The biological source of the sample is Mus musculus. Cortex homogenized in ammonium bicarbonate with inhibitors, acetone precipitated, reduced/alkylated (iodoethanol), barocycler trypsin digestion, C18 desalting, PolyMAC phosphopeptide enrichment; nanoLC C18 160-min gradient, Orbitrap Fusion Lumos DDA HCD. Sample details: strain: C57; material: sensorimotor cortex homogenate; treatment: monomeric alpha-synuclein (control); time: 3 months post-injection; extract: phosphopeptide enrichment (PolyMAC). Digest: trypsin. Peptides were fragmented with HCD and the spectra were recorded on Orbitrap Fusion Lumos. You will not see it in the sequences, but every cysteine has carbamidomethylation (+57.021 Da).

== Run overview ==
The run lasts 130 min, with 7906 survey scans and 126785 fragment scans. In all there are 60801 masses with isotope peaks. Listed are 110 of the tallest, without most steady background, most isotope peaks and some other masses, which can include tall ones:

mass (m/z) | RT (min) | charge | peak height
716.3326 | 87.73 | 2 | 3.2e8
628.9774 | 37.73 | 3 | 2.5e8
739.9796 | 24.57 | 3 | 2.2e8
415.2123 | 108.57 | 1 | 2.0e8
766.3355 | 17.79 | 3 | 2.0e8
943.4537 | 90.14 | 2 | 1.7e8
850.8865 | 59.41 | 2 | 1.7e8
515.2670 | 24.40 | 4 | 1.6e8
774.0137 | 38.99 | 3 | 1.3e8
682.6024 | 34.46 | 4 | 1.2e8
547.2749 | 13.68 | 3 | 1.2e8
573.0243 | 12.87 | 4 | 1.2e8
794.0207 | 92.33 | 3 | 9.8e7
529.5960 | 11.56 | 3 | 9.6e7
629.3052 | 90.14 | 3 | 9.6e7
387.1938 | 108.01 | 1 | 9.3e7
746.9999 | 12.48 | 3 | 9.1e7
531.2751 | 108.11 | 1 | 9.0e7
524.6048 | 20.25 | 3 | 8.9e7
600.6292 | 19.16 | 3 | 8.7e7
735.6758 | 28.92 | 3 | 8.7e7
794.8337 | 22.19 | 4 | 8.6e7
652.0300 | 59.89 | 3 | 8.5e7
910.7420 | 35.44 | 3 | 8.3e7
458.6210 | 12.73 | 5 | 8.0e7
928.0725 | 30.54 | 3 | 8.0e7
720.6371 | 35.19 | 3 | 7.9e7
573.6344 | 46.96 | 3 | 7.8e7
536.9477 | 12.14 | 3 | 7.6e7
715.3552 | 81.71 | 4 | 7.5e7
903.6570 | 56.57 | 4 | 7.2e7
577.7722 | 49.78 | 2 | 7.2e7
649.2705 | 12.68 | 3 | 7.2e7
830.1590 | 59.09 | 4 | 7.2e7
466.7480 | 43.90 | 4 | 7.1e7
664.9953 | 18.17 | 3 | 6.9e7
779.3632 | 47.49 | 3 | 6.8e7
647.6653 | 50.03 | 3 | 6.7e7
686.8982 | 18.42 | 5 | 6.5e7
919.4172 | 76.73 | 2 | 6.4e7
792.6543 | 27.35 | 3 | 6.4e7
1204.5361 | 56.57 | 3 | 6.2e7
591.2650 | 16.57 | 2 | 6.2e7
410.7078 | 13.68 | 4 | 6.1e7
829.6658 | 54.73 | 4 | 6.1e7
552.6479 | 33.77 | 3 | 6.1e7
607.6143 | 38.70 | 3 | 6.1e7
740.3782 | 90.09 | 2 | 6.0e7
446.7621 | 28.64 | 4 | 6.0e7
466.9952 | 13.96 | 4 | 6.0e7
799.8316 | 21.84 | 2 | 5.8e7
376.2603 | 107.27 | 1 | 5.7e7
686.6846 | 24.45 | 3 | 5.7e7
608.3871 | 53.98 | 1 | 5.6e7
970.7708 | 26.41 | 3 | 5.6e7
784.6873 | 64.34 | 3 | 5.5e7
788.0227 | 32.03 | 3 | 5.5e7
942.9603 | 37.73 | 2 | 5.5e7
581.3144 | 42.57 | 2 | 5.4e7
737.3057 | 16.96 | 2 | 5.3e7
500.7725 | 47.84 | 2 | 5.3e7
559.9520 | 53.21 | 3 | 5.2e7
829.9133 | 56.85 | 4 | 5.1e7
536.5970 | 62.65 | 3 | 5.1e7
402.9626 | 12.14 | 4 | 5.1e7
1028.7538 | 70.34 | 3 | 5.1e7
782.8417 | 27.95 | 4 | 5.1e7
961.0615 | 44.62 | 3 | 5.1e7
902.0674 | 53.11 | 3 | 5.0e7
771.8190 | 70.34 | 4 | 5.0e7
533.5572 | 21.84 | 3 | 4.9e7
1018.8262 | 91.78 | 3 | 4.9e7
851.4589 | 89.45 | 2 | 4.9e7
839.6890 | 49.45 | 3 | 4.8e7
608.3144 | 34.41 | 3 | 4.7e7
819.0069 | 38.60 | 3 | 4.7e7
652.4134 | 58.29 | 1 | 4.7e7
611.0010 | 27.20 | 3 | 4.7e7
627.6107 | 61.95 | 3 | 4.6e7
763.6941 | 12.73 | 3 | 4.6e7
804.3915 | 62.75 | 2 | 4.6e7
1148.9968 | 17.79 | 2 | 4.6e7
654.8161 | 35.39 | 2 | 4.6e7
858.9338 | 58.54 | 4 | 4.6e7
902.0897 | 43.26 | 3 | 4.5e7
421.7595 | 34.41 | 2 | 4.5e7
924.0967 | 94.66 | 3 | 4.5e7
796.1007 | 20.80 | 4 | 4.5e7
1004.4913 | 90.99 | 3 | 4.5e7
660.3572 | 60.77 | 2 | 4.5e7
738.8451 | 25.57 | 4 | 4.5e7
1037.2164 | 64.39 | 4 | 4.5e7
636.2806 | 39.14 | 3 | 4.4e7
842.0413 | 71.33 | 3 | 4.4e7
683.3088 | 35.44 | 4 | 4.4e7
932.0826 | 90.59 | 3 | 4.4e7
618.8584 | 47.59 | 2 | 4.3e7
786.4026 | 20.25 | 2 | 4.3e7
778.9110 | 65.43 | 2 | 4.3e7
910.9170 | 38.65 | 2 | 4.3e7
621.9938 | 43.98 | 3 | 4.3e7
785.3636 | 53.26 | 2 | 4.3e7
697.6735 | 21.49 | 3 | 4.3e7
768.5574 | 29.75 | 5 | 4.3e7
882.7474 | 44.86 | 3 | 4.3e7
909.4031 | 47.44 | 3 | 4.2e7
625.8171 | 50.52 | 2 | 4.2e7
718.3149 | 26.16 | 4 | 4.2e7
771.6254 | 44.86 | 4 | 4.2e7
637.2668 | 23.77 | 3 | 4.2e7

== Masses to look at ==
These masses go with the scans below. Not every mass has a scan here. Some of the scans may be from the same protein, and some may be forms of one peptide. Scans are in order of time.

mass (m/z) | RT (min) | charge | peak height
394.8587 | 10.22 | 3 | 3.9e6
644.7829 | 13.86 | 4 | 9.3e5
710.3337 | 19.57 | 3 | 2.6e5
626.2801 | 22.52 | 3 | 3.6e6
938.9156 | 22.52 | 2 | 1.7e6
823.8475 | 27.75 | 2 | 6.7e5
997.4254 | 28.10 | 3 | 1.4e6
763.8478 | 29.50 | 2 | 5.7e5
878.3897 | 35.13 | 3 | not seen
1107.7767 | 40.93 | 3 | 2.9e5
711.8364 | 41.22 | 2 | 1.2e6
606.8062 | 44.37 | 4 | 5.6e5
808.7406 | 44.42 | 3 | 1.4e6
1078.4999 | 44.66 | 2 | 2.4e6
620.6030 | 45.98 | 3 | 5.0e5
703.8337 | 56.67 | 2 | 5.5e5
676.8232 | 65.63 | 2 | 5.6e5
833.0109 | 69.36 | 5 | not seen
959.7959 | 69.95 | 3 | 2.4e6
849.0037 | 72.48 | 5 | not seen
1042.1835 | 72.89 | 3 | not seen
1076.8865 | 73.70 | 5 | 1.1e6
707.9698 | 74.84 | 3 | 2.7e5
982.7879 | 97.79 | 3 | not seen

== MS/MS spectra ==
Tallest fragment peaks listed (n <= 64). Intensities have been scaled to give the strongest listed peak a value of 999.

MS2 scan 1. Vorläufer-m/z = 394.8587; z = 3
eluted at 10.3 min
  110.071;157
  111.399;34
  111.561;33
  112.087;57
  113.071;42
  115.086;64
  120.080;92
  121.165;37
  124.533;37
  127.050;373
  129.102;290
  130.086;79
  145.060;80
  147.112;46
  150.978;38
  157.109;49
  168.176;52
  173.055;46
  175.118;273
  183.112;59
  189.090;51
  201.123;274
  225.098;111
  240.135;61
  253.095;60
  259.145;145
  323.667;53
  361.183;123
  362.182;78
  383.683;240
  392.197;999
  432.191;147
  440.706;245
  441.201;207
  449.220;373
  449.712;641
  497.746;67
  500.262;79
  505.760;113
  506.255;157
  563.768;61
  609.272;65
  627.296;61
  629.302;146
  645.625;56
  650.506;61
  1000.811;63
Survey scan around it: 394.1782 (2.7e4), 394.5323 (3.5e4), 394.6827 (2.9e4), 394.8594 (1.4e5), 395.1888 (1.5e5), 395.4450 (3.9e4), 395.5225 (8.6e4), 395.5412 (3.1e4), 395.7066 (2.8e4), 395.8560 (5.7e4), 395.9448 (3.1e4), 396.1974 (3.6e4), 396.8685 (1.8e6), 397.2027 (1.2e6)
Labelled peaks: y_1 (175.118) | y_3 (361.183) | y_4²⁺ (259.145) | y_5²⁺ (323.667) | y_6²⁺ (392.197) | y_7²⁺ (449.220) | y_8²⁺ (505.760) | b_2 (173.055) | y_1-H2O (157.109) | y_4-NH3 (500.262) | y_5-NH3 (629.302) | y_6-NH3²⁺ (383.683) | y_7-NH3²⁺ (440.706) | a_2 (145.060) | immonium H (110.071) | immonium R-NH3 (112.087)
ID: GDINHERGER (almost certain)
Source protein: Sodium/potassium-transporting ATPase subunit beta-1 (Atp1b1, P14094)

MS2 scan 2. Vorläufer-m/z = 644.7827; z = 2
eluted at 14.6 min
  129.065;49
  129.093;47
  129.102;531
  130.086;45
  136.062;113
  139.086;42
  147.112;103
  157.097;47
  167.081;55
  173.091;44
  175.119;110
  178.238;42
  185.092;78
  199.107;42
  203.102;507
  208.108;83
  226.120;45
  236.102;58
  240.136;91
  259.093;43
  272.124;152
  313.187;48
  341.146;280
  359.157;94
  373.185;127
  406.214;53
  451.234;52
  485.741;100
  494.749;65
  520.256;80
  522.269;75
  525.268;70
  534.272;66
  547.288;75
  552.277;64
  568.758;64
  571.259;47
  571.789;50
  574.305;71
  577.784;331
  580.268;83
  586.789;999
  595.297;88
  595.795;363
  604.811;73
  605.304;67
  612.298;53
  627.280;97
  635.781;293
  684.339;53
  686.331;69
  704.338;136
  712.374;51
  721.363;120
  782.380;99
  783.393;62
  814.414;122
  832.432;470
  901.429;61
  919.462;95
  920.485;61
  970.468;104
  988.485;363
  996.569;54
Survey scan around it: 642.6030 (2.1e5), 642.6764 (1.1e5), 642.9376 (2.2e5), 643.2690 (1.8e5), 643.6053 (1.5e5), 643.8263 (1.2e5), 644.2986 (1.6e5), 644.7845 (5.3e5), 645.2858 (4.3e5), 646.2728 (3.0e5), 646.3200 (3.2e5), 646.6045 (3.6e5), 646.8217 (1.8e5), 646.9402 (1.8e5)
Labelled peaks: y_2 (203.102) | y_10²⁺ (580.268) | b_3 (373.185) | b_4 (520.256) | b_6 (704.338) | b_7 (832.432) | b_8 (919.462) | y_2-H2O (185.092) | y_3-H3PO4 (272.124) | y_4-H3PO4 (359.157) | y_10-H2O²⁺ (571.259) | b_6-H2O (686.331) | b_7-H2O (814.414) | b_8-H2O²⁺ (451.234) | b_9-H3PO4 (988.485) | b_9-H3PO4²⁺ (494.749) | precursor-H3PO4²⁺ (595.795) | precursor-H2O²⁺ (635.781) | internal PSK (313.187)
ID: ESRFPSKSS(ph)PS (highly likely); alternatively ESRFPSKS(ph)SPS (less likely)
Source protein: Sodium-driven chloride bicarbonate exchanger (Slc4a10, Q5DTL9)

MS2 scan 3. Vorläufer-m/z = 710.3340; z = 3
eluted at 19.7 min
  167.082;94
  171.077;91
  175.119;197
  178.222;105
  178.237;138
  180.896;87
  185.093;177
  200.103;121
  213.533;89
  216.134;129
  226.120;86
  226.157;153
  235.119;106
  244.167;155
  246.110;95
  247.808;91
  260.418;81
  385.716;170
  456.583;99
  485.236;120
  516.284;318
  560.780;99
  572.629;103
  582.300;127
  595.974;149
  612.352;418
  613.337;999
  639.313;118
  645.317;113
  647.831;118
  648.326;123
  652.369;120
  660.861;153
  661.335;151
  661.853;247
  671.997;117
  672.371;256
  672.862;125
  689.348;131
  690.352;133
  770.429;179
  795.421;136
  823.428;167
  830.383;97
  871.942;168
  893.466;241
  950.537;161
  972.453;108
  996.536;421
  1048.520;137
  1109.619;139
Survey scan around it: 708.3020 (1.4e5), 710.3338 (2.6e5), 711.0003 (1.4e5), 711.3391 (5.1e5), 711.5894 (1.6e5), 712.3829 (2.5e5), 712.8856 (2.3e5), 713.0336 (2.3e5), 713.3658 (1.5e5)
Labelled peaks: y_1 (175.119) | y_7 (770.429) | y_7²⁺ (385.716) | y_10²⁺ (582.300) | y_11²⁺ (647.831) | b_2 (185.093) | y_11-NH3²⁺ (639.313) | b_2-H2O (167.082)
ID: SPEHQ(deam)PSAMS(ph)LLAPPSSRR (less likely); alternatively SPEHQPSAMS(ph)LLAPPSSRR with an M+1 precursor (less likely)
Source protein: Citron Rho-interacting kinase (Cit, P49025), if the peptide is right

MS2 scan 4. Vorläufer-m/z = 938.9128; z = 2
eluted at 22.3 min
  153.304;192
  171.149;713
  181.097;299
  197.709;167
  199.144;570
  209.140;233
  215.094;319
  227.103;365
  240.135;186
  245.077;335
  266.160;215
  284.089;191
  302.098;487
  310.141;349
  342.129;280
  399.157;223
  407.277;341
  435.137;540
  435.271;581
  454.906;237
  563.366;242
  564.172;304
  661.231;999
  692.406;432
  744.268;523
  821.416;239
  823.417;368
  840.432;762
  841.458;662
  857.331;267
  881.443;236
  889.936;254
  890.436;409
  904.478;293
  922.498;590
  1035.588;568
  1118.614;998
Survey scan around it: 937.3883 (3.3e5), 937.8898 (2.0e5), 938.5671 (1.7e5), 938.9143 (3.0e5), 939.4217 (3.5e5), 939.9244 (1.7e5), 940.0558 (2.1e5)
Labelled peaks: y_4 (435.137) | y_5 (564.172) | y_6 (661.231) | b_2 (199.144) | b_4 (435.271) | b_5 (563.366) | b_6 (692.406) | b_8 (922.498) | b_9 (1035.588) | y_2-H2O (245.077) | y_3-H2O (302.098) | y_7-H3PO4 (744.268) | b_10-H3PO4 (1118.614) | a_2 (171.149) | a_4 (407.277) | internal PE (227.103) | internal HK (266.160) | internal PED (342.129)
ID: VVVHKETEIT(ph)PEDGED (almost certain)
Source protein: Band 4.1-like protein 3 (Epb41l3, Q9WV92)

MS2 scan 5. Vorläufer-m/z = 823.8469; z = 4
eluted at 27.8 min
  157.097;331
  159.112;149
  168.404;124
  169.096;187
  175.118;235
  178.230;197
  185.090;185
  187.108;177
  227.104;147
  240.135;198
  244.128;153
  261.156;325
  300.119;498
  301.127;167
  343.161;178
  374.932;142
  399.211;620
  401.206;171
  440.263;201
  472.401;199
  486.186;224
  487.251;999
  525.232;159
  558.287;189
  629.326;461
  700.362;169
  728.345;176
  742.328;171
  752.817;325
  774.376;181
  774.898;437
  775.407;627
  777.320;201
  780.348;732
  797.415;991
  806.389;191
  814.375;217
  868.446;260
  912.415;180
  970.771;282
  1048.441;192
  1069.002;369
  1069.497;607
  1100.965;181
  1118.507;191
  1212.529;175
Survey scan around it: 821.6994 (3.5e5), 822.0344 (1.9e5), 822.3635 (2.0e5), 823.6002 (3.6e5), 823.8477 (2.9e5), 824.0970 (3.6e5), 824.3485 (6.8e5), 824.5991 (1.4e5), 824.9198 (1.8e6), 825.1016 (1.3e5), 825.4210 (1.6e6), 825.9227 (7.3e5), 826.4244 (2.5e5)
Labelled peaks: y_2 (261.156) | y_4 (487.251) | y_4²⁺ (244.128) | y_5 (558.287) | y_6 (629.326) | y_7 (700.362) | y_8 (797.415) | y_8²⁺ (399.211) | y_9 (868.446) | b_2 (187.108) | b_2-H2O (169.096) | a_2 (159.112) | internal APA (240.135) | internal PSD (300.119) | internal PSDAD (486.186)
ID: VSPSDADSTVS(ph)EES(ph)SERDAGEKAPAAAPENK with an M+1 precursor (less likely); alternatively VSPSDADS(ph)TVSEES(ph)SERDAGEKAPAAAPENK with an M+1 precursor (less likely); alternatively VSPSDADSTVS(ph)EESS(ph)ERDAGEKAPAAAPENK with an M+1 precursor (less likely); alternatively VS(ph)PSDADSTVSEES(ph)SERDAGEKAPAAAPENK with an M+1 precursor (less likely)
Source protein: UPF0606 protein KIAA1549 (Kiaa1549, Q68FD9), if the peptide is right

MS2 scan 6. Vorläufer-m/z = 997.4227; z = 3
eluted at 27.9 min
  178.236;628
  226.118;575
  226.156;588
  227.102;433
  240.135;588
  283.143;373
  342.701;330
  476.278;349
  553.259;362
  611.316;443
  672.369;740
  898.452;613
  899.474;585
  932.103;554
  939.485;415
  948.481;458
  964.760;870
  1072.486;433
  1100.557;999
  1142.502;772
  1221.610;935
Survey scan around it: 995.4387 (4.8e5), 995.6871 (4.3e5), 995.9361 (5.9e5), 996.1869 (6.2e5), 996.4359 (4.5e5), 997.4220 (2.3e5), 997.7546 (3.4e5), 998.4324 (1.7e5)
Labelled peaks: no assignments
ID: unidentified

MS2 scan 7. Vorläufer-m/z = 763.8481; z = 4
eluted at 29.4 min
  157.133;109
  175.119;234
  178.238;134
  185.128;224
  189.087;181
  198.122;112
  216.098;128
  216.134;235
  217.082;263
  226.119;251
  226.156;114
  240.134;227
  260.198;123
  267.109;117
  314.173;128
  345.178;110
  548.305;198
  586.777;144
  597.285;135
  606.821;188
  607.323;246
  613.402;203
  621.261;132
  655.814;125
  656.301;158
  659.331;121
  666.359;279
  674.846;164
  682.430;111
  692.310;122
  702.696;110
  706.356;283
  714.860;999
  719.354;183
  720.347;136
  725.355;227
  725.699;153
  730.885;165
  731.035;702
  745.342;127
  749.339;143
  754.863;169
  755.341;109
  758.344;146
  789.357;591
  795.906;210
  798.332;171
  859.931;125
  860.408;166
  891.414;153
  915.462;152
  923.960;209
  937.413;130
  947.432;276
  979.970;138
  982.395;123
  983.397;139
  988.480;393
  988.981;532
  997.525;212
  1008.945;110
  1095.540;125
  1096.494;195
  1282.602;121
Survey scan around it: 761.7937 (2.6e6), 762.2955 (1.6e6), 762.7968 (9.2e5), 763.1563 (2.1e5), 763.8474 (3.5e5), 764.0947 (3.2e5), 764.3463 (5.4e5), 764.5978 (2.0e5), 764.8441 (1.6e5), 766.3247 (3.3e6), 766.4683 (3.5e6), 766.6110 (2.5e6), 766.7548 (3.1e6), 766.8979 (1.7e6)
Labelled peaks: y_5 (621.261) | y_6 (692.310) | y_7 (789.357) | y_8 (860.408) | y_9 (947.432) | y_11²⁺ (586.777) | b_14²⁺ (798.332) | b_21³⁺ (755.341) | y_14-H2O²⁺ (720.347) | b_2-NH3 (240.134) | b_14-H3PO4²⁺ (749.339)
ID: KQS(ph)EPNSMDKNAGQVVSPQSAPACAENK (less likely); alternatively KQSEPNSMDKNAGQVVS(ph)PQSAPACAENK (less likely); alternatively KQSEPNS(ph)MDKNAGQVVSPQSAPACAENK (less likely)
Source protein: Sodium-driven chloride bicarbonate exchanger (Slc4a10, Q5DTL9)

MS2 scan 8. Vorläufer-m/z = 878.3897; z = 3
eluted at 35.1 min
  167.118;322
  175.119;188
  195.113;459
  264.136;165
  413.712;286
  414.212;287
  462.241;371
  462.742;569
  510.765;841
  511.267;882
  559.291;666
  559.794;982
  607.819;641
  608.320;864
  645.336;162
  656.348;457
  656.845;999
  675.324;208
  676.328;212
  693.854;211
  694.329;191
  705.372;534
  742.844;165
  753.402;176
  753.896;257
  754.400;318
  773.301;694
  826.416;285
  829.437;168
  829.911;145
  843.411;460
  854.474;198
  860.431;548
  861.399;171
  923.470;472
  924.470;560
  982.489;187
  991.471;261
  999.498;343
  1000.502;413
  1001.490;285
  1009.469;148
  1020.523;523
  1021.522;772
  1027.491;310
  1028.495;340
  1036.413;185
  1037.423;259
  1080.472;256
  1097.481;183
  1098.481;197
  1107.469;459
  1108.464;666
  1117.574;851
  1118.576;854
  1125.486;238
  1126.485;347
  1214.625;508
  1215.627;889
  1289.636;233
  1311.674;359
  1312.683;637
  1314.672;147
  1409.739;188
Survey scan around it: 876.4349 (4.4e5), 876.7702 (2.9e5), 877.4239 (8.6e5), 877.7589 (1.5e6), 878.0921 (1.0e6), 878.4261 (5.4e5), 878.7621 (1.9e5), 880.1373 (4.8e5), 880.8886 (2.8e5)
Labelled peaks: no assignments
ID: unidentified

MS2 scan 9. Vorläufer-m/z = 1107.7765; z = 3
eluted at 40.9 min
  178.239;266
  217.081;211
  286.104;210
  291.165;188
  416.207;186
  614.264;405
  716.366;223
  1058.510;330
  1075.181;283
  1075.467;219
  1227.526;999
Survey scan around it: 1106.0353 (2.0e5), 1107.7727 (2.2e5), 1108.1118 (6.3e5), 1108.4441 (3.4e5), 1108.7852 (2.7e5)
Labelled peaks: y_3 (291.165) | y_11 (1227.526) | y_11²⁺ (614.264) | b_2 (217.081) | b_3-H2O (286.104)
ID: TDSFSNTASS(ph)PDATS(ph)PTGPLPSDQHQEDSGK (less likely); alternatively TDS(ph)FSNTASSPDATS(ph)PTGPLPSDQHQEDSGK (less likely); alternatively TDS(ph)FSNTASS(ph)PDATSPTGPLPSDQHQEDSGK (less likely)
Source protein: Rho GTPase-activating protein 25 (Arhgap25, Q8BYW1), if the peptide is right

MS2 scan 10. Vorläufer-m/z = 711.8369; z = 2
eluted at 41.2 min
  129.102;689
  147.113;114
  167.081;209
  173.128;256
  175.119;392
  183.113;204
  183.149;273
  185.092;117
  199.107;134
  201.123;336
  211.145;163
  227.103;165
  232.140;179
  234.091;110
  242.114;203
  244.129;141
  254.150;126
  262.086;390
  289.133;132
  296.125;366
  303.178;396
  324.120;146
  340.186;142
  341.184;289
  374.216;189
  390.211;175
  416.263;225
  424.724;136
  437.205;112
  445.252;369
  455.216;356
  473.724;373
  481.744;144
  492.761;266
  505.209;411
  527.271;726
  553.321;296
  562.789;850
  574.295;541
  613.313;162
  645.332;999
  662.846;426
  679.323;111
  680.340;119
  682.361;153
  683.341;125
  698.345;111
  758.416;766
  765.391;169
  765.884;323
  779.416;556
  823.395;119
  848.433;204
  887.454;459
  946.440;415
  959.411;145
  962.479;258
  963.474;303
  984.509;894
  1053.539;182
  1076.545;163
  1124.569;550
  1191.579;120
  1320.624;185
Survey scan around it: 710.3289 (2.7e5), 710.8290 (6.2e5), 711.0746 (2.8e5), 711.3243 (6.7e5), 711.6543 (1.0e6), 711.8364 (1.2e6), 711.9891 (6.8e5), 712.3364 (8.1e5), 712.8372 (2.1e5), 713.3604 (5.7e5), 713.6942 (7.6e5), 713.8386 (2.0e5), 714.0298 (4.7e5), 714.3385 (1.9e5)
Labelled peaks: y_1 (175.119) | y_2 (232.140) | y_3 (303.178) | y_4 (374.216) | y_5 (445.252) | y_6 (574.295) | y_7 (645.332) | y_8 (758.416) | y_9 (887.454) | y_10 (984.509) | y_10²⁺ (492.761) | b_2 (201.123) | y_11-H3PO4 (1053.539) | y_11-H3PO4²⁺ (527.271) | y_12-H3PO4 (1124.569) | y_12-H3PO4²⁺ (562.789) | y_13-H3PO4²⁺ (613.313) | b_2-H2O (183.113) | b_3-H2O (254.150) | b_4-H3PO4 (341.184) | a_2 (173.128) | precursor-H3PO4²⁺ (662.846) | internal PE-CO (199.107) | internal PE (227.103) | internal PEL (340.186)
ID: VTAS(ph)PELAEAAAGR (almost certain)
Source protein: Ubiquitin carboxyl-terminal hydrolase MINDY-2 (Mindy2, Q6PDI6)

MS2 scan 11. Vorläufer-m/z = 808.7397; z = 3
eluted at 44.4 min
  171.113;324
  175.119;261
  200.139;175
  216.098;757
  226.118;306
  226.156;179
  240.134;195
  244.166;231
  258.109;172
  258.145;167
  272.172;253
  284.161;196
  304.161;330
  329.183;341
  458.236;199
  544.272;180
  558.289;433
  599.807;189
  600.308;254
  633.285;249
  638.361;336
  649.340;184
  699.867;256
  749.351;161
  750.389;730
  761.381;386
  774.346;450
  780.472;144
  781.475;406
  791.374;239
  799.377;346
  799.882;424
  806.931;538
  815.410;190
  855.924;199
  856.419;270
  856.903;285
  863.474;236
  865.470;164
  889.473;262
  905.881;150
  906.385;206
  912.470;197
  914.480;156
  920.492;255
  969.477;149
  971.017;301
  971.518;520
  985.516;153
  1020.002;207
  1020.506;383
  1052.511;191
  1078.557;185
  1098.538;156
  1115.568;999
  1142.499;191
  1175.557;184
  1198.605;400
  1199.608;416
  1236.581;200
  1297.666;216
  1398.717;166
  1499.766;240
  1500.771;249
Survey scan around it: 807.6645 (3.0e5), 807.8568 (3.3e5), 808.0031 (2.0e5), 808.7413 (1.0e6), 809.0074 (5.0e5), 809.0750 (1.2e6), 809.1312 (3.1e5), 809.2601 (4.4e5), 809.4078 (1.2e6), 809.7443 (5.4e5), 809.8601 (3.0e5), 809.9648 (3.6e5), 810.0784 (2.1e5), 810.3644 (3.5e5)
Labelled peaks: y_1 (175.119) | y_2 (304.161) | y_5 (633.285) | y_6 (761.381) | y_7 (889.473) | y_9 (1115.568) | y_9²⁺ (558.289) | y_13²⁺ (799.377) | y_14²⁺ (855.924) | y_15²⁺ (912.470) | y_16²⁺ (969.477) | y_17²⁺ (1020.002) | b_2 (171.113) | b_3 (258.145) | y_9-NH3 (1098.538) | y_10-H3PO4 (1198.605) | y_10-H3PO4²⁺ (599.807) | y_11-H3PO4 (1297.666) | y_11-H3PO4²⁺ (649.340) | y_12-H3PO4 (1398.717) | y_12-H3PO4²⁺ (699.867) | y_13-H3PO4 (1499.766) | y_13-H3PO4²⁺ (750.389) | y_14-H3PO4²⁺ (806.931) | y_15-H3PO4²⁺ (863.474) | y_16-H3PO4²⁺ (920.492) | y_17-H3PO4²⁺ (971.017) | y_19-H3PO4²⁺ (1078.557) | b_3-H2O (240.134) | b_19-NH3²⁺ (1052.511) | internal KA (200.139) | internal SQ (216.098) | internal ISQ (329.183) | y_10-H3PO4²⁺ isotope (600.308) | y_13²⁺ isotope (799.882) | y_14²⁺ isotope (856.419) | y_17-H3PO4²⁺ isotope (971.518) | y_17²⁺ isotope (1020.506) | y_10-H3PO4 isotope (1199.608) | y_13-H3PO4 isotope (1500.771)
ID: GISQTNLITTVT(ph)PEKKAEEER (almost certain)
Source protein: Band 4.1-like protein 3 (Epb41l3, Q9WV92)

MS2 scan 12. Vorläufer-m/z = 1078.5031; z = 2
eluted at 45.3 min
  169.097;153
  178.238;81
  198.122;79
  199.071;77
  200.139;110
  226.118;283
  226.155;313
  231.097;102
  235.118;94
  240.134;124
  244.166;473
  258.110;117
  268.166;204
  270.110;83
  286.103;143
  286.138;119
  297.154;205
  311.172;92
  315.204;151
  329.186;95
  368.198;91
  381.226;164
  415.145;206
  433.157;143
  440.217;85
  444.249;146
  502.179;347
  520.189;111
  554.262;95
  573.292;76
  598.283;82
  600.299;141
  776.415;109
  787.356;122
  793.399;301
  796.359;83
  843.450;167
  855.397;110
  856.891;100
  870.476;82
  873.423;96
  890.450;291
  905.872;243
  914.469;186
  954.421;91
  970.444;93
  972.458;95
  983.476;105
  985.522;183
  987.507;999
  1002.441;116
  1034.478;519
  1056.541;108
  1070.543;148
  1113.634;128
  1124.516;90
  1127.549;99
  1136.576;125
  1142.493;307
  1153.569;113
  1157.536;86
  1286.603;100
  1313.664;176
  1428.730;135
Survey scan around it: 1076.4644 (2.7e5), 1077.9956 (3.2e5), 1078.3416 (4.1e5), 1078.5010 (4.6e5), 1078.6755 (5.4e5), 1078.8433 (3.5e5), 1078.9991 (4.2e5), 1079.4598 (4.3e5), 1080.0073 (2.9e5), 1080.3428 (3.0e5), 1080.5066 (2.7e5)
Labelled peaks: y_10 (843.450) | y_12 (987.507) | y_16 (1428.730) | b_5 (502.179) | b_10 (954.421)
ID: EAEDGPAGRAVDSGGQGAAAAAAR with an M+1 precursor (about even)
Source protein: Ubiquitin carboxyl-terminal hydrolase MINDY-2 (Mindy2, Q6PDI6), if the peptide is right

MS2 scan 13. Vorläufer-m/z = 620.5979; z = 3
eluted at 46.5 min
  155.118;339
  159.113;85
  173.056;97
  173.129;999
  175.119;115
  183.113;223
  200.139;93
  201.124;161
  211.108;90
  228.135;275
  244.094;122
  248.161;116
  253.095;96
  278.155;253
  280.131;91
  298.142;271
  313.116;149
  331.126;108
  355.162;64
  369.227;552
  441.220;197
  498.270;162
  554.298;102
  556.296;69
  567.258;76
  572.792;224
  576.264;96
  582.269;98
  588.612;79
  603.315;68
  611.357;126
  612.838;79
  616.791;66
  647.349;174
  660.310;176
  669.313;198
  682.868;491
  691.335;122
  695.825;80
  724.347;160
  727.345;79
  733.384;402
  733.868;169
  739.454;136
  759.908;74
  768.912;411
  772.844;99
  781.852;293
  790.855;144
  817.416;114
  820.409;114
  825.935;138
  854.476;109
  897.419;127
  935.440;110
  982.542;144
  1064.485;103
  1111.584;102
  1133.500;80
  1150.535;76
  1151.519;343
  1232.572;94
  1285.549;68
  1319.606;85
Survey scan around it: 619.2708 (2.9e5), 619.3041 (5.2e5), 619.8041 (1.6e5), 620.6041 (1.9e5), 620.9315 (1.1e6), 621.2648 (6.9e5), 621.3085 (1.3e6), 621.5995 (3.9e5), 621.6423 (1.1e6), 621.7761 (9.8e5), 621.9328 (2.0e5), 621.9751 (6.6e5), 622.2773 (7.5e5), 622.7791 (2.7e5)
Labelled peaks: y_2 (278.155) | y_3 (441.220) | y_6 (820.409) | y_9 (1150.535) | y_9-NH3 (1133.500) | y_9-NH3²⁺ (567.258) | y_10-NH3 (1232.572) | y_10-NH3²⁺ (616.791) | y_11-NH3 (1319.606) | y_11-NH3²⁺ (660.310) | y_12-NH3²⁺ (695.825) | y_14-NH3²⁺ (781.852) | b_2-H3PO4 (183.113) | b_3-H3PO4 (298.142) | b_4-H3PO4 (355.162) | a_2 (253.095) | internal DGA (244.094) | internal SEN-H2O (313.116) | internal SEN (331.126)
ID: S(ph)LDGASVSENHEIYMK (more likely than not); alternatively SLDGAS(ph)VSENHEIYMK (less likely)
Source protein: Band 4.1-like protein 3 (Epb41l3, Q9WV92)

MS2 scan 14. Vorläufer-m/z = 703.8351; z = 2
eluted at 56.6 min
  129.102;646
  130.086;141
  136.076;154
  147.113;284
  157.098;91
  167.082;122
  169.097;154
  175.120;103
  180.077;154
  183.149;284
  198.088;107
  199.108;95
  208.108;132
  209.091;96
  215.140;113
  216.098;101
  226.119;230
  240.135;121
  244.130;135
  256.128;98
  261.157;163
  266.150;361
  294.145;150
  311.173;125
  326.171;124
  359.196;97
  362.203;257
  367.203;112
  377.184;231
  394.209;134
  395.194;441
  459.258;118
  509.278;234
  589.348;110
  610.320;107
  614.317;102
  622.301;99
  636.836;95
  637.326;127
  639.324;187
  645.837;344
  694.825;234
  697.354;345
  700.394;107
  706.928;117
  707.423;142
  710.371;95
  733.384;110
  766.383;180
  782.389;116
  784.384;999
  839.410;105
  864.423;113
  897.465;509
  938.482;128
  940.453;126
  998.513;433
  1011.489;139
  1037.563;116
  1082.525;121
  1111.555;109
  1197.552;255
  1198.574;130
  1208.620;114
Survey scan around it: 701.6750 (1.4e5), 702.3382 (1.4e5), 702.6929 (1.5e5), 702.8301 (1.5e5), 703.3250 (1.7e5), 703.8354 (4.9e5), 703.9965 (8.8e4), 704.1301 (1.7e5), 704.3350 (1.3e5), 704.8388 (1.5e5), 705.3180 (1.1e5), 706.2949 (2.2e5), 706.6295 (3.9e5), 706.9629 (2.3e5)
Labelled peaks: y_1 (147.113) | y_2 (261.157) | y_3 (362.203) | y_4 (509.278) | y_5 (610.320) | y_6 (697.354) | y_7 (784.384) | y_8 (897.465) | y_9 (998.513) | y_1-H2O (129.102) | y_1-NH3 (130.086) | y_2-NH3 (244.130) | y_7-H2O (766.383) | b_2-H3PO4 (198.088) | b_3-H3PO4 (311.173) | precursor-H2O²⁺ (694.825)
ID: QS(ph)LTLSSTFTNK (almost certain)
Source protein: High affinity choline transporter 1 (Slc5a7, Q8BGY9)

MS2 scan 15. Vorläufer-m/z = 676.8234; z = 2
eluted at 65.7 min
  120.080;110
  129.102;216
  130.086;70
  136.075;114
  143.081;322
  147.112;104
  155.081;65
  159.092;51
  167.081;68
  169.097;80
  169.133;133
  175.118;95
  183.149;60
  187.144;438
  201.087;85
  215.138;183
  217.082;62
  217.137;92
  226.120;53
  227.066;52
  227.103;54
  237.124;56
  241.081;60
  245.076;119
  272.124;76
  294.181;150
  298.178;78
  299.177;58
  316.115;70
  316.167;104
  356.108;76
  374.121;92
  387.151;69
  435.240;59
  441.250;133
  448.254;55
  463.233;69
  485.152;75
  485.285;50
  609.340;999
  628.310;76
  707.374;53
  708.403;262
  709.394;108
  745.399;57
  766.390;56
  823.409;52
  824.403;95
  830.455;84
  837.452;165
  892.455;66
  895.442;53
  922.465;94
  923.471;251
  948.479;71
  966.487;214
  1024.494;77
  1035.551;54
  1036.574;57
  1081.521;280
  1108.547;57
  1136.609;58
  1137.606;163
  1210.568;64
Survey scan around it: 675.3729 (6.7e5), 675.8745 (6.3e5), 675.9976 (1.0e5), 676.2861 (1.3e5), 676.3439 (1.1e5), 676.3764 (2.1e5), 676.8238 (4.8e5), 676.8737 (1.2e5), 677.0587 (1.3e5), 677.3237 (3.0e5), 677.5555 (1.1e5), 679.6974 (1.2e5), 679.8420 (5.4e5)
Labelled peaks: y_1 (147.112) | y_2 (294.181) | y_3 (441.250) | y_5 (609.340) | y_6 (708.403) | y_7 (837.452) | y_8 (966.487) | y_9 (1081.521) | y_10 (1210.568) | b_2 (143.081) | b_3 (272.124) | b_4 (387.151) | y_1-H2O (129.102) | y_1-NH3 (130.086) | y_8-H2O (948.479) | internal PA (169.097) | internal AE (201.087) | internal ED-CO (217.082) | internal ED-H2O (227.066) | internal ED (245.076) | internal AED (316.115) | internal PAF (316.167) | internal EDE-H2O (356.108) | internal EDE (374.121) | internal PAFF (463.233) | immonium F (120.080)
ID: AAEDEEVPAFFK (almost certain)
Source protein: Dihydropyrimidinase-related protein 2 (Dpysl2, A0AAQ4VMY7)

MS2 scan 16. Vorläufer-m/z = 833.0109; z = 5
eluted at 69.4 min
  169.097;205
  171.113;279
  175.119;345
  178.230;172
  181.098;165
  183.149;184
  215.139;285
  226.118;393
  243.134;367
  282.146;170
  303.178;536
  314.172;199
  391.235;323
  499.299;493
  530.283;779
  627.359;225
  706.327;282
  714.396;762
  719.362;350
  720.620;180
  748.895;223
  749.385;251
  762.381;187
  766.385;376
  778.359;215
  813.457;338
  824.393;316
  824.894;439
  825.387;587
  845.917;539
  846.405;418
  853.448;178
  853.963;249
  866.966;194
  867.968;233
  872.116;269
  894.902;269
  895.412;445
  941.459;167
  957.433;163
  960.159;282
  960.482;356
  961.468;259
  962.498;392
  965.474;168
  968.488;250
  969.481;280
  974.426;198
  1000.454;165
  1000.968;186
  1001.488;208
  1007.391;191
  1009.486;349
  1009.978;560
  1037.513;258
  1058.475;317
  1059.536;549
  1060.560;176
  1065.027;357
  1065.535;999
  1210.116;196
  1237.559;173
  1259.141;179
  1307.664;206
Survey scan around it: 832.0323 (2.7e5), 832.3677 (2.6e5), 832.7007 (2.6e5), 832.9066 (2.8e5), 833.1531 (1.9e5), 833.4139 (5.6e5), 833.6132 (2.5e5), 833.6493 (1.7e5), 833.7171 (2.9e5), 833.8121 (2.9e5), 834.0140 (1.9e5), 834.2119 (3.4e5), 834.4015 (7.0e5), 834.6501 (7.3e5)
Labelled peaks: y_1 (175.119) | y_2 (303.178) | y_9 (968.488) | y_13²⁺ (719.362) | y_16²⁺ (894.902) | y_19²⁺ (1058.475) | b_2 (243.134) | b_3 (314.172) | y_10-H2O (1037.513) | y_16-H3PO4²⁺ (845.917) | y_19-H3PO4²⁺ (1009.486) | a_2 (215.139) | internal PPS (282.146) | y_16²⁺ isotope (895.412)
ID: LEAPPSPSLGSGLGSKPLPPYPTEPSS(ph)PERSPPSPATDQR (about even); alternatively LEAPPSPSLGSGLGSKPLPPYPTEPS(ph)SPERSPPSPATDQR (less likely)
Source protein: Isoform 2 of Capping protein, Arp2/3 and myosin-I linker protein 2 (Carmil2, Q3V3V9-2) (or a close relative), if the peptide is right

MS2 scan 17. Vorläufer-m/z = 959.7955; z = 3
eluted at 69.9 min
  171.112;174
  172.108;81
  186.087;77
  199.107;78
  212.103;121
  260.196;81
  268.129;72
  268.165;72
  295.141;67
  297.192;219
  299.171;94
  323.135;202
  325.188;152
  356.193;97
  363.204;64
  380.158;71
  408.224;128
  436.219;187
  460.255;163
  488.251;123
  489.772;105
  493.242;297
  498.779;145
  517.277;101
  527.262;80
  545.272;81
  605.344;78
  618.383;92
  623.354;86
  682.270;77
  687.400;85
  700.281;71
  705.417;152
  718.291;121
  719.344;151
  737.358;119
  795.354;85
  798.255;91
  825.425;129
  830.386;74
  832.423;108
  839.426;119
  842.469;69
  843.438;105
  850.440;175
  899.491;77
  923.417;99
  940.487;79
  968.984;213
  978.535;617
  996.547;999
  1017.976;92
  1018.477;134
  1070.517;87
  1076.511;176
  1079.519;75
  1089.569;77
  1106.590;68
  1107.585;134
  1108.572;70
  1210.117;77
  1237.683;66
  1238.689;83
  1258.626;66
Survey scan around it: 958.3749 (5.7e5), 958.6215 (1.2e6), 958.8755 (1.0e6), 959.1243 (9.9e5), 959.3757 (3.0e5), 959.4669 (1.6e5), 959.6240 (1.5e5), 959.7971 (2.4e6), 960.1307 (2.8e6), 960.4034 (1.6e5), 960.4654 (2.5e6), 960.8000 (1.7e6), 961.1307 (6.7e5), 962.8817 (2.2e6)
Labelled peaks: y_2 (260.196) | y_6 (618.383) | y_7 (705.417) | y_8 (842.469) | y_9 (899.491) | y_10 (996.547) | y_10²⁺ (498.779) | y_12 (1237.683) | y_19²⁺ (1017.976) | b_2 (171.112) | b_3 (299.171) | b_4 (356.193) | b_7 (623.354) | b_9 (843.438) | b_10 (940.487) | y_7-H2O (687.400) | y_10-H2O (978.535) | y_10-H2O²⁺ (489.772) | y_11-H2O (1106.590) | y_11-NH3 (1107.585) | y_19-H3PO4²⁺ (968.984) | b_5-NH3 (436.219) | b_6-NH3 (493.242) | b_7-H2O (605.344) | b_9-H2O (825.425) | internal QG (186.087) | internal PT (199.107) | internal GPG (212.103) | internal PGL (268.165) | internal GPGL (325.188) | internal PGLGY (488.251) | y_19²⁺ isotope (1018.477) | y_12 isotope (1238.689)
ID: GLQGPGLGYPTSS(ph)TEDLQPGHSSASLIK (less likely); alternatively GLQGPGLGYPTS(ph)STEDLQPGHSSASLIK (less likely); alternatively GLQGPGLGYPTSST(ph)EDLQPGHSSASLIK (less likely); alternatively GLQGPGLGYPT(ph)SSTEDLQPGHSSASLIK (less likely)
Source protein: UPF0606 protein KIAA1549 (Kiaa1549, Q68FD9)

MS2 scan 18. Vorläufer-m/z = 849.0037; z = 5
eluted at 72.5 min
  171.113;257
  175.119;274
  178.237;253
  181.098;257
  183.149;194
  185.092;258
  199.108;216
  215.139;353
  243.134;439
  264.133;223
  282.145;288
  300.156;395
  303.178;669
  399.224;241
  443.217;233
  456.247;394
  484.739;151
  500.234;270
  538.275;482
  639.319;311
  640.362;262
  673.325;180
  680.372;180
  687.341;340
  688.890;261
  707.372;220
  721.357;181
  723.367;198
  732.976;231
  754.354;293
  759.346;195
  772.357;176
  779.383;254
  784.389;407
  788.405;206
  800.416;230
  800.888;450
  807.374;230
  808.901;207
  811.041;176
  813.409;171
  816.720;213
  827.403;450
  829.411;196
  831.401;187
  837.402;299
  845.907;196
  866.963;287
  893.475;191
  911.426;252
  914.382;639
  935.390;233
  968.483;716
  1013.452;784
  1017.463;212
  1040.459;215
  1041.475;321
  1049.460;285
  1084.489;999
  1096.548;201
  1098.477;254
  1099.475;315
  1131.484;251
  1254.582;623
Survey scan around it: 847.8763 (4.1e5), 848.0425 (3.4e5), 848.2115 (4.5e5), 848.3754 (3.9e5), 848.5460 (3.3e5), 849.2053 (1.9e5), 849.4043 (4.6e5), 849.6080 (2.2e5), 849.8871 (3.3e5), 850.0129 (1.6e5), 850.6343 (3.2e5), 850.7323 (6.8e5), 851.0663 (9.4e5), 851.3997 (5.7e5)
Labelled peaks: y_1 (175.119) | y_2 (303.178) | y_6 (687.341) | y_9 (968.483) | y_9²⁺ (484.739) | y_13²⁺ (759.346) | b_2 (243.134) | y_16-H3PO4²⁺ (845.907) | y_19-H2O²⁺ (1049.460) | y_20-NH3²⁺ (1131.484) | b_11-H2O (1098.477) | a_2 (215.139) | precursor-H3PO4⁵⁺ (829.411) | internal PPS-H2O (264.133) | internal PPS (282.145) | b_11-H2O isotope (1099.475)
ID: LEAPPS(ph)PSLGSGLGSKPLPPYPTEPSSPERS(ph)PPSPATDQR (less likely); alternatively LEAPPSPS(ph)LGSGLGSKPLPPYPTEPSSPERS(ph)PPSPATDQR (less likely); alternatively LEAPPSPSLGS(ph)GLGSKPLPPYPTEPSSPERS(ph)PPSPATDQR (less likely)
Source protein: Isoform 2 of Capping protein, Arp2/3 and myosin-I linker protein 2 (Carmil2, Q3V3V9-2) (or a close relative), if the peptide is right

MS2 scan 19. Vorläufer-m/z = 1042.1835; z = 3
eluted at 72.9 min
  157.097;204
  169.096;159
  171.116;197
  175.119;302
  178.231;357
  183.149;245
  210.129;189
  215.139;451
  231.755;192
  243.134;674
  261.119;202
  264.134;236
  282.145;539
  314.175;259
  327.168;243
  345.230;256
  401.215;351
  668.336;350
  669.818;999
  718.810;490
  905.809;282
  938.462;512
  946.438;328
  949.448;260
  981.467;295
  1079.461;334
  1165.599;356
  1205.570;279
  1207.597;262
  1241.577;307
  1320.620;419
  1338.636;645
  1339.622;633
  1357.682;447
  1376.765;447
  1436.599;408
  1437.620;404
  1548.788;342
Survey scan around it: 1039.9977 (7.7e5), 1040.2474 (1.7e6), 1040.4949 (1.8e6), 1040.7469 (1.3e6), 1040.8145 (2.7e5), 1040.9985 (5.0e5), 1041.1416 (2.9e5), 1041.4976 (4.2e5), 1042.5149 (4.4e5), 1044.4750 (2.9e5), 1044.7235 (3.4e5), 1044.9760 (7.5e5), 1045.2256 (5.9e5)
Labelled peaks: y_1 (175.119) | y_3 (401.215) | y_9 (1079.461) | y_12 (1436.599) | y_12²⁺ (718.810) | y_26²⁺ (1357.682) | b_2 (243.134) | b_3 (314.175) | y_9-H3PO4 (981.467) | y_11-H3PO4 (1241.577) | y_12-H3PO4 (1338.636) | y_12-H3PO4²⁺ (669.818) | y_14-H3PO4 (1548.788) | a_2 (215.139) | internal AP (169.096) | internal PPS-H2O (264.134) | internal PPS (282.145)
ID: LEAPPSPSLGSGLGSKPLPPYPTEPSS(ph)PER (about even); alternatively LEAPPSPSLGSGLGSKPLPPYPTEPS(ph)SPER (less likely); alternatively LEAPPSPSLGSGLGSKPLPPYPT(ph)EPSSPER (less likely)
Source protein: Isoform 2 of Capping protein, Arp2/3 and myosin-I linker protein 2 (Carmil2, Q3V3V9-2) (or a close relative)

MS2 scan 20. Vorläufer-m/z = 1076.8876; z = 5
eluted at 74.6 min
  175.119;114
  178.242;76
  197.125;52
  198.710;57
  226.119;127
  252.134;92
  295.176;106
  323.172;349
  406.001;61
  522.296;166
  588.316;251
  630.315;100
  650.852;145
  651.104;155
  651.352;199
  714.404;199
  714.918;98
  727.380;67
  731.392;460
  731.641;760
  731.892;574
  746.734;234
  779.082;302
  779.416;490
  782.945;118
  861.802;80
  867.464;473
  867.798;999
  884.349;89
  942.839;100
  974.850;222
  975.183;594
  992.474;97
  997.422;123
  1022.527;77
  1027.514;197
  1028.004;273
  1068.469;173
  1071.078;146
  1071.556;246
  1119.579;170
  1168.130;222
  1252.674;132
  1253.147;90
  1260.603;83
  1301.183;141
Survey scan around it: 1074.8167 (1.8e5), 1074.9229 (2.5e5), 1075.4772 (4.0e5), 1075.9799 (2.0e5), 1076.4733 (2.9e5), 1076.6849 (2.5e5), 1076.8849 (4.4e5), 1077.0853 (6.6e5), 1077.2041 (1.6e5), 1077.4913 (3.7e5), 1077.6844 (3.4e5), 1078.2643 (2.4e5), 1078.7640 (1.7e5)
Labelled peaks: no assignments
ID: no reliable match

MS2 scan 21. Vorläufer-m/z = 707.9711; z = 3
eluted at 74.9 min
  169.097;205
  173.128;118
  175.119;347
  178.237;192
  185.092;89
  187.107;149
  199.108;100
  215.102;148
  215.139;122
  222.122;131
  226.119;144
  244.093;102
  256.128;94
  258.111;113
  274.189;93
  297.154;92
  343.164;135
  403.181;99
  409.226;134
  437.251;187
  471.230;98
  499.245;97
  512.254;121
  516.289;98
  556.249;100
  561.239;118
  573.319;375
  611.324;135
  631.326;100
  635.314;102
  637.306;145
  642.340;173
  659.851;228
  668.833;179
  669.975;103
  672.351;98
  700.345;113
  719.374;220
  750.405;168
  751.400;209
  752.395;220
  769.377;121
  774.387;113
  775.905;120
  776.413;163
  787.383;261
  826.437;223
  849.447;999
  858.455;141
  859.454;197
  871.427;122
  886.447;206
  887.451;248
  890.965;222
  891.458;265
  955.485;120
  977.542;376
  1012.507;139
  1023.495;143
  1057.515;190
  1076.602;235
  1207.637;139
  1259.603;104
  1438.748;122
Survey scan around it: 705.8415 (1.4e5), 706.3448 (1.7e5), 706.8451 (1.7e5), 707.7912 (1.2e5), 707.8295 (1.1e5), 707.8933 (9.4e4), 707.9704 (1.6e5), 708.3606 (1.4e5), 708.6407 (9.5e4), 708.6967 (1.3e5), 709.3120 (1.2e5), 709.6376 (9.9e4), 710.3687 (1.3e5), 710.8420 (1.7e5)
Labelled peaks: y_1 (175.119) | y_5 (573.319) | b_3 (403.181) | b_6 (700.345) | b_7 (787.383) | b_8 (886.447) | y_6-H3PO4 (642.340) | b_7-H2O (769.377) | a_6 (672.351) | a_8 (858.455)
ID: MDRPSISVTS(ph)PMS(ph)PGMLR (more likely than not); alternatively MDRPSISVT(ph)SPMS(ph)PGMLR (less likely)
Source protein: Regulating synaptic membrane exocytosis protein 2 (Rims2, Q9EQZ7)

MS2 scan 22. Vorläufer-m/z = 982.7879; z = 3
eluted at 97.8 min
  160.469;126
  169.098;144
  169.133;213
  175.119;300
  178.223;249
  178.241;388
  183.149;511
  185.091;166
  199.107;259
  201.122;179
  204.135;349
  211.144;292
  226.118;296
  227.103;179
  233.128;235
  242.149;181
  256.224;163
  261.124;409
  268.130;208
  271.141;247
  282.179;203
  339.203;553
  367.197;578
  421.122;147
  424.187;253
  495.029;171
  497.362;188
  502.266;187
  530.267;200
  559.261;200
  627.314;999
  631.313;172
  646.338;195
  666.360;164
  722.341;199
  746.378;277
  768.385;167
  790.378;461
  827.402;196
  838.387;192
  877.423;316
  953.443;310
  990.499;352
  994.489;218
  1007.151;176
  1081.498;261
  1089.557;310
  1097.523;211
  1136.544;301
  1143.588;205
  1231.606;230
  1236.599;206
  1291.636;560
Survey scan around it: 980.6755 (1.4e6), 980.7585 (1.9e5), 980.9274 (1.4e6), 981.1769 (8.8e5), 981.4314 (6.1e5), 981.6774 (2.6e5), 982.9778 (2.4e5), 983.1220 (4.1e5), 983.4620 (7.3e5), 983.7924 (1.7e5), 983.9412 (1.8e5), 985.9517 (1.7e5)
Labelled peaks: y_2 (204.135) | y_3 (367.197) | y_4 (530.267) | y_5 (627.314) | y_6 (790.378) | y_7 (953.443) | y_8 (1081.498) | y_10 (1291.636) | b_3 (271.141) | internal PLQ (339.203) | internal YYP (424.187) | internal PLQY (502.266)
ID: VGNIEYFGMGGYYGFPLQYYPYYGK (highly likely)
Source protein: Sodium/potassium-transporting ATPase subunit beta-1 (Atp1b1, P14094)

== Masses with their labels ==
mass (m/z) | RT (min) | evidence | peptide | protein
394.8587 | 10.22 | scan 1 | GDINHERGER | Atp1b1
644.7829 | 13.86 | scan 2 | ESRFPSKSS(ph)PS (site uncertain) | Slc4a10
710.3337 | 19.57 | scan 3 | SPEHQ(deam)PSAMS(ph)LLAPPSSRR (only a guess) | Cit, if the peptide is right
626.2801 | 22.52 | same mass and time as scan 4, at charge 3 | VVVHKETEIT(ph)PEDGED | Epb41l3
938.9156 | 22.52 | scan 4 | VVVHKETEIT(ph)PEDGED | Epb41l3
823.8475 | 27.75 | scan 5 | VSPSDADSTVS(ph)EES(ph)SERDAGEKAPAAAPENK with an M+1 precursor (only a guess) | Kiaa1549, if the peptide is right
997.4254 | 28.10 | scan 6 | unknown | -
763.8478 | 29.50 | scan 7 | KQS(ph)EPNSMDKNAGQVVSPQSAPACAENK (site uncertain) | Slc4a10
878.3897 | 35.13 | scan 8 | unknown | -
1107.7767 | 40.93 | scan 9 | TDSFSNTASS(ph)PDATS(ph)PTGPLPSDQHQEDSGK (only a guess) | Arhgap25, if the peptide is right
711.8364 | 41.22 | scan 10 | VTAS(ph)PELAEAAAGR | Mindy2
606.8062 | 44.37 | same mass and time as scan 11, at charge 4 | GISQTNLITTVT(ph)PEKKAEEER | Epb41l3
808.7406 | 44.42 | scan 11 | GISQTNLITTVT(ph)PEKKAEEER | Epb41l3
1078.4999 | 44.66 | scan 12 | EAEDGPAGRAVDSGGQGAAAAAAR with an M+1 precursor (only a guess) | Mindy2, if the peptide is right
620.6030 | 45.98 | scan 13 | S(ph)LDGASVSENHEIYMK (site uncertain) | Epb41l3
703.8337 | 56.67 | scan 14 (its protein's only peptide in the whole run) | QS(ph)LTLSSTFTNK | Slc5a7 (rests on one peptide)
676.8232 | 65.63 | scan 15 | AAEDEEVPAFFK | Dpysl2
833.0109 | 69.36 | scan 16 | LEAPPSPSLGSGLGSKPLPPYPTEPSS(ph)PERSPPSPATDQR (only a guess) | Carmil2 (or a close relative), if the peptide is right
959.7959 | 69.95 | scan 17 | GLQGPGLGYPTSS(ph)TEDLQPGHSSASLIK (site uncertain) | Kiaa1549
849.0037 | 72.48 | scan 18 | LEAPPS(ph)PSLGSGLGSKPLPPYPTEPSSPERS(ph)PPSPATDQR (only a guess) | Carmil2 (or a close relative), if the peptide is right
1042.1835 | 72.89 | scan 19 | LEAPPSPSLGSGLGSKPLPPYPTEPSS(ph)PER (site uncertain) | Carmil2 (or a close relative)
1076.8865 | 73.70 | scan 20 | unknown | -
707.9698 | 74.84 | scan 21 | MDRPSISVTS(ph)PMS(ph)PGMLR (site uncertain) | Rims2
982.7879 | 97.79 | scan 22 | VGNIEYFGMGGYYGFPLQYYPYYGK | Atp1b1

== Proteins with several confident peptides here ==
- Scans 1 and 22: 2 peptides of Sodium/potassium-transporting ATPase subunit beta-1 (Atp1b1, P14094). These scans cover residues 137-146 and 225-249 of its 304 residues.
- Scans 2 and 7: 2 peptides of Sodium-driven chloride bicarbonate exchanger (Slc4a10, Q5DTL9). These scans cover residues 245-272 and 1108-1118 of its 1118 residues.
- Scans 4, 11 and 13: 3 peptides of Band 4.1-like protein 3 (Epb41l3, Q9WV92). These scans cover residues 451-466, 484-504 and 914-929 of its 929 residues.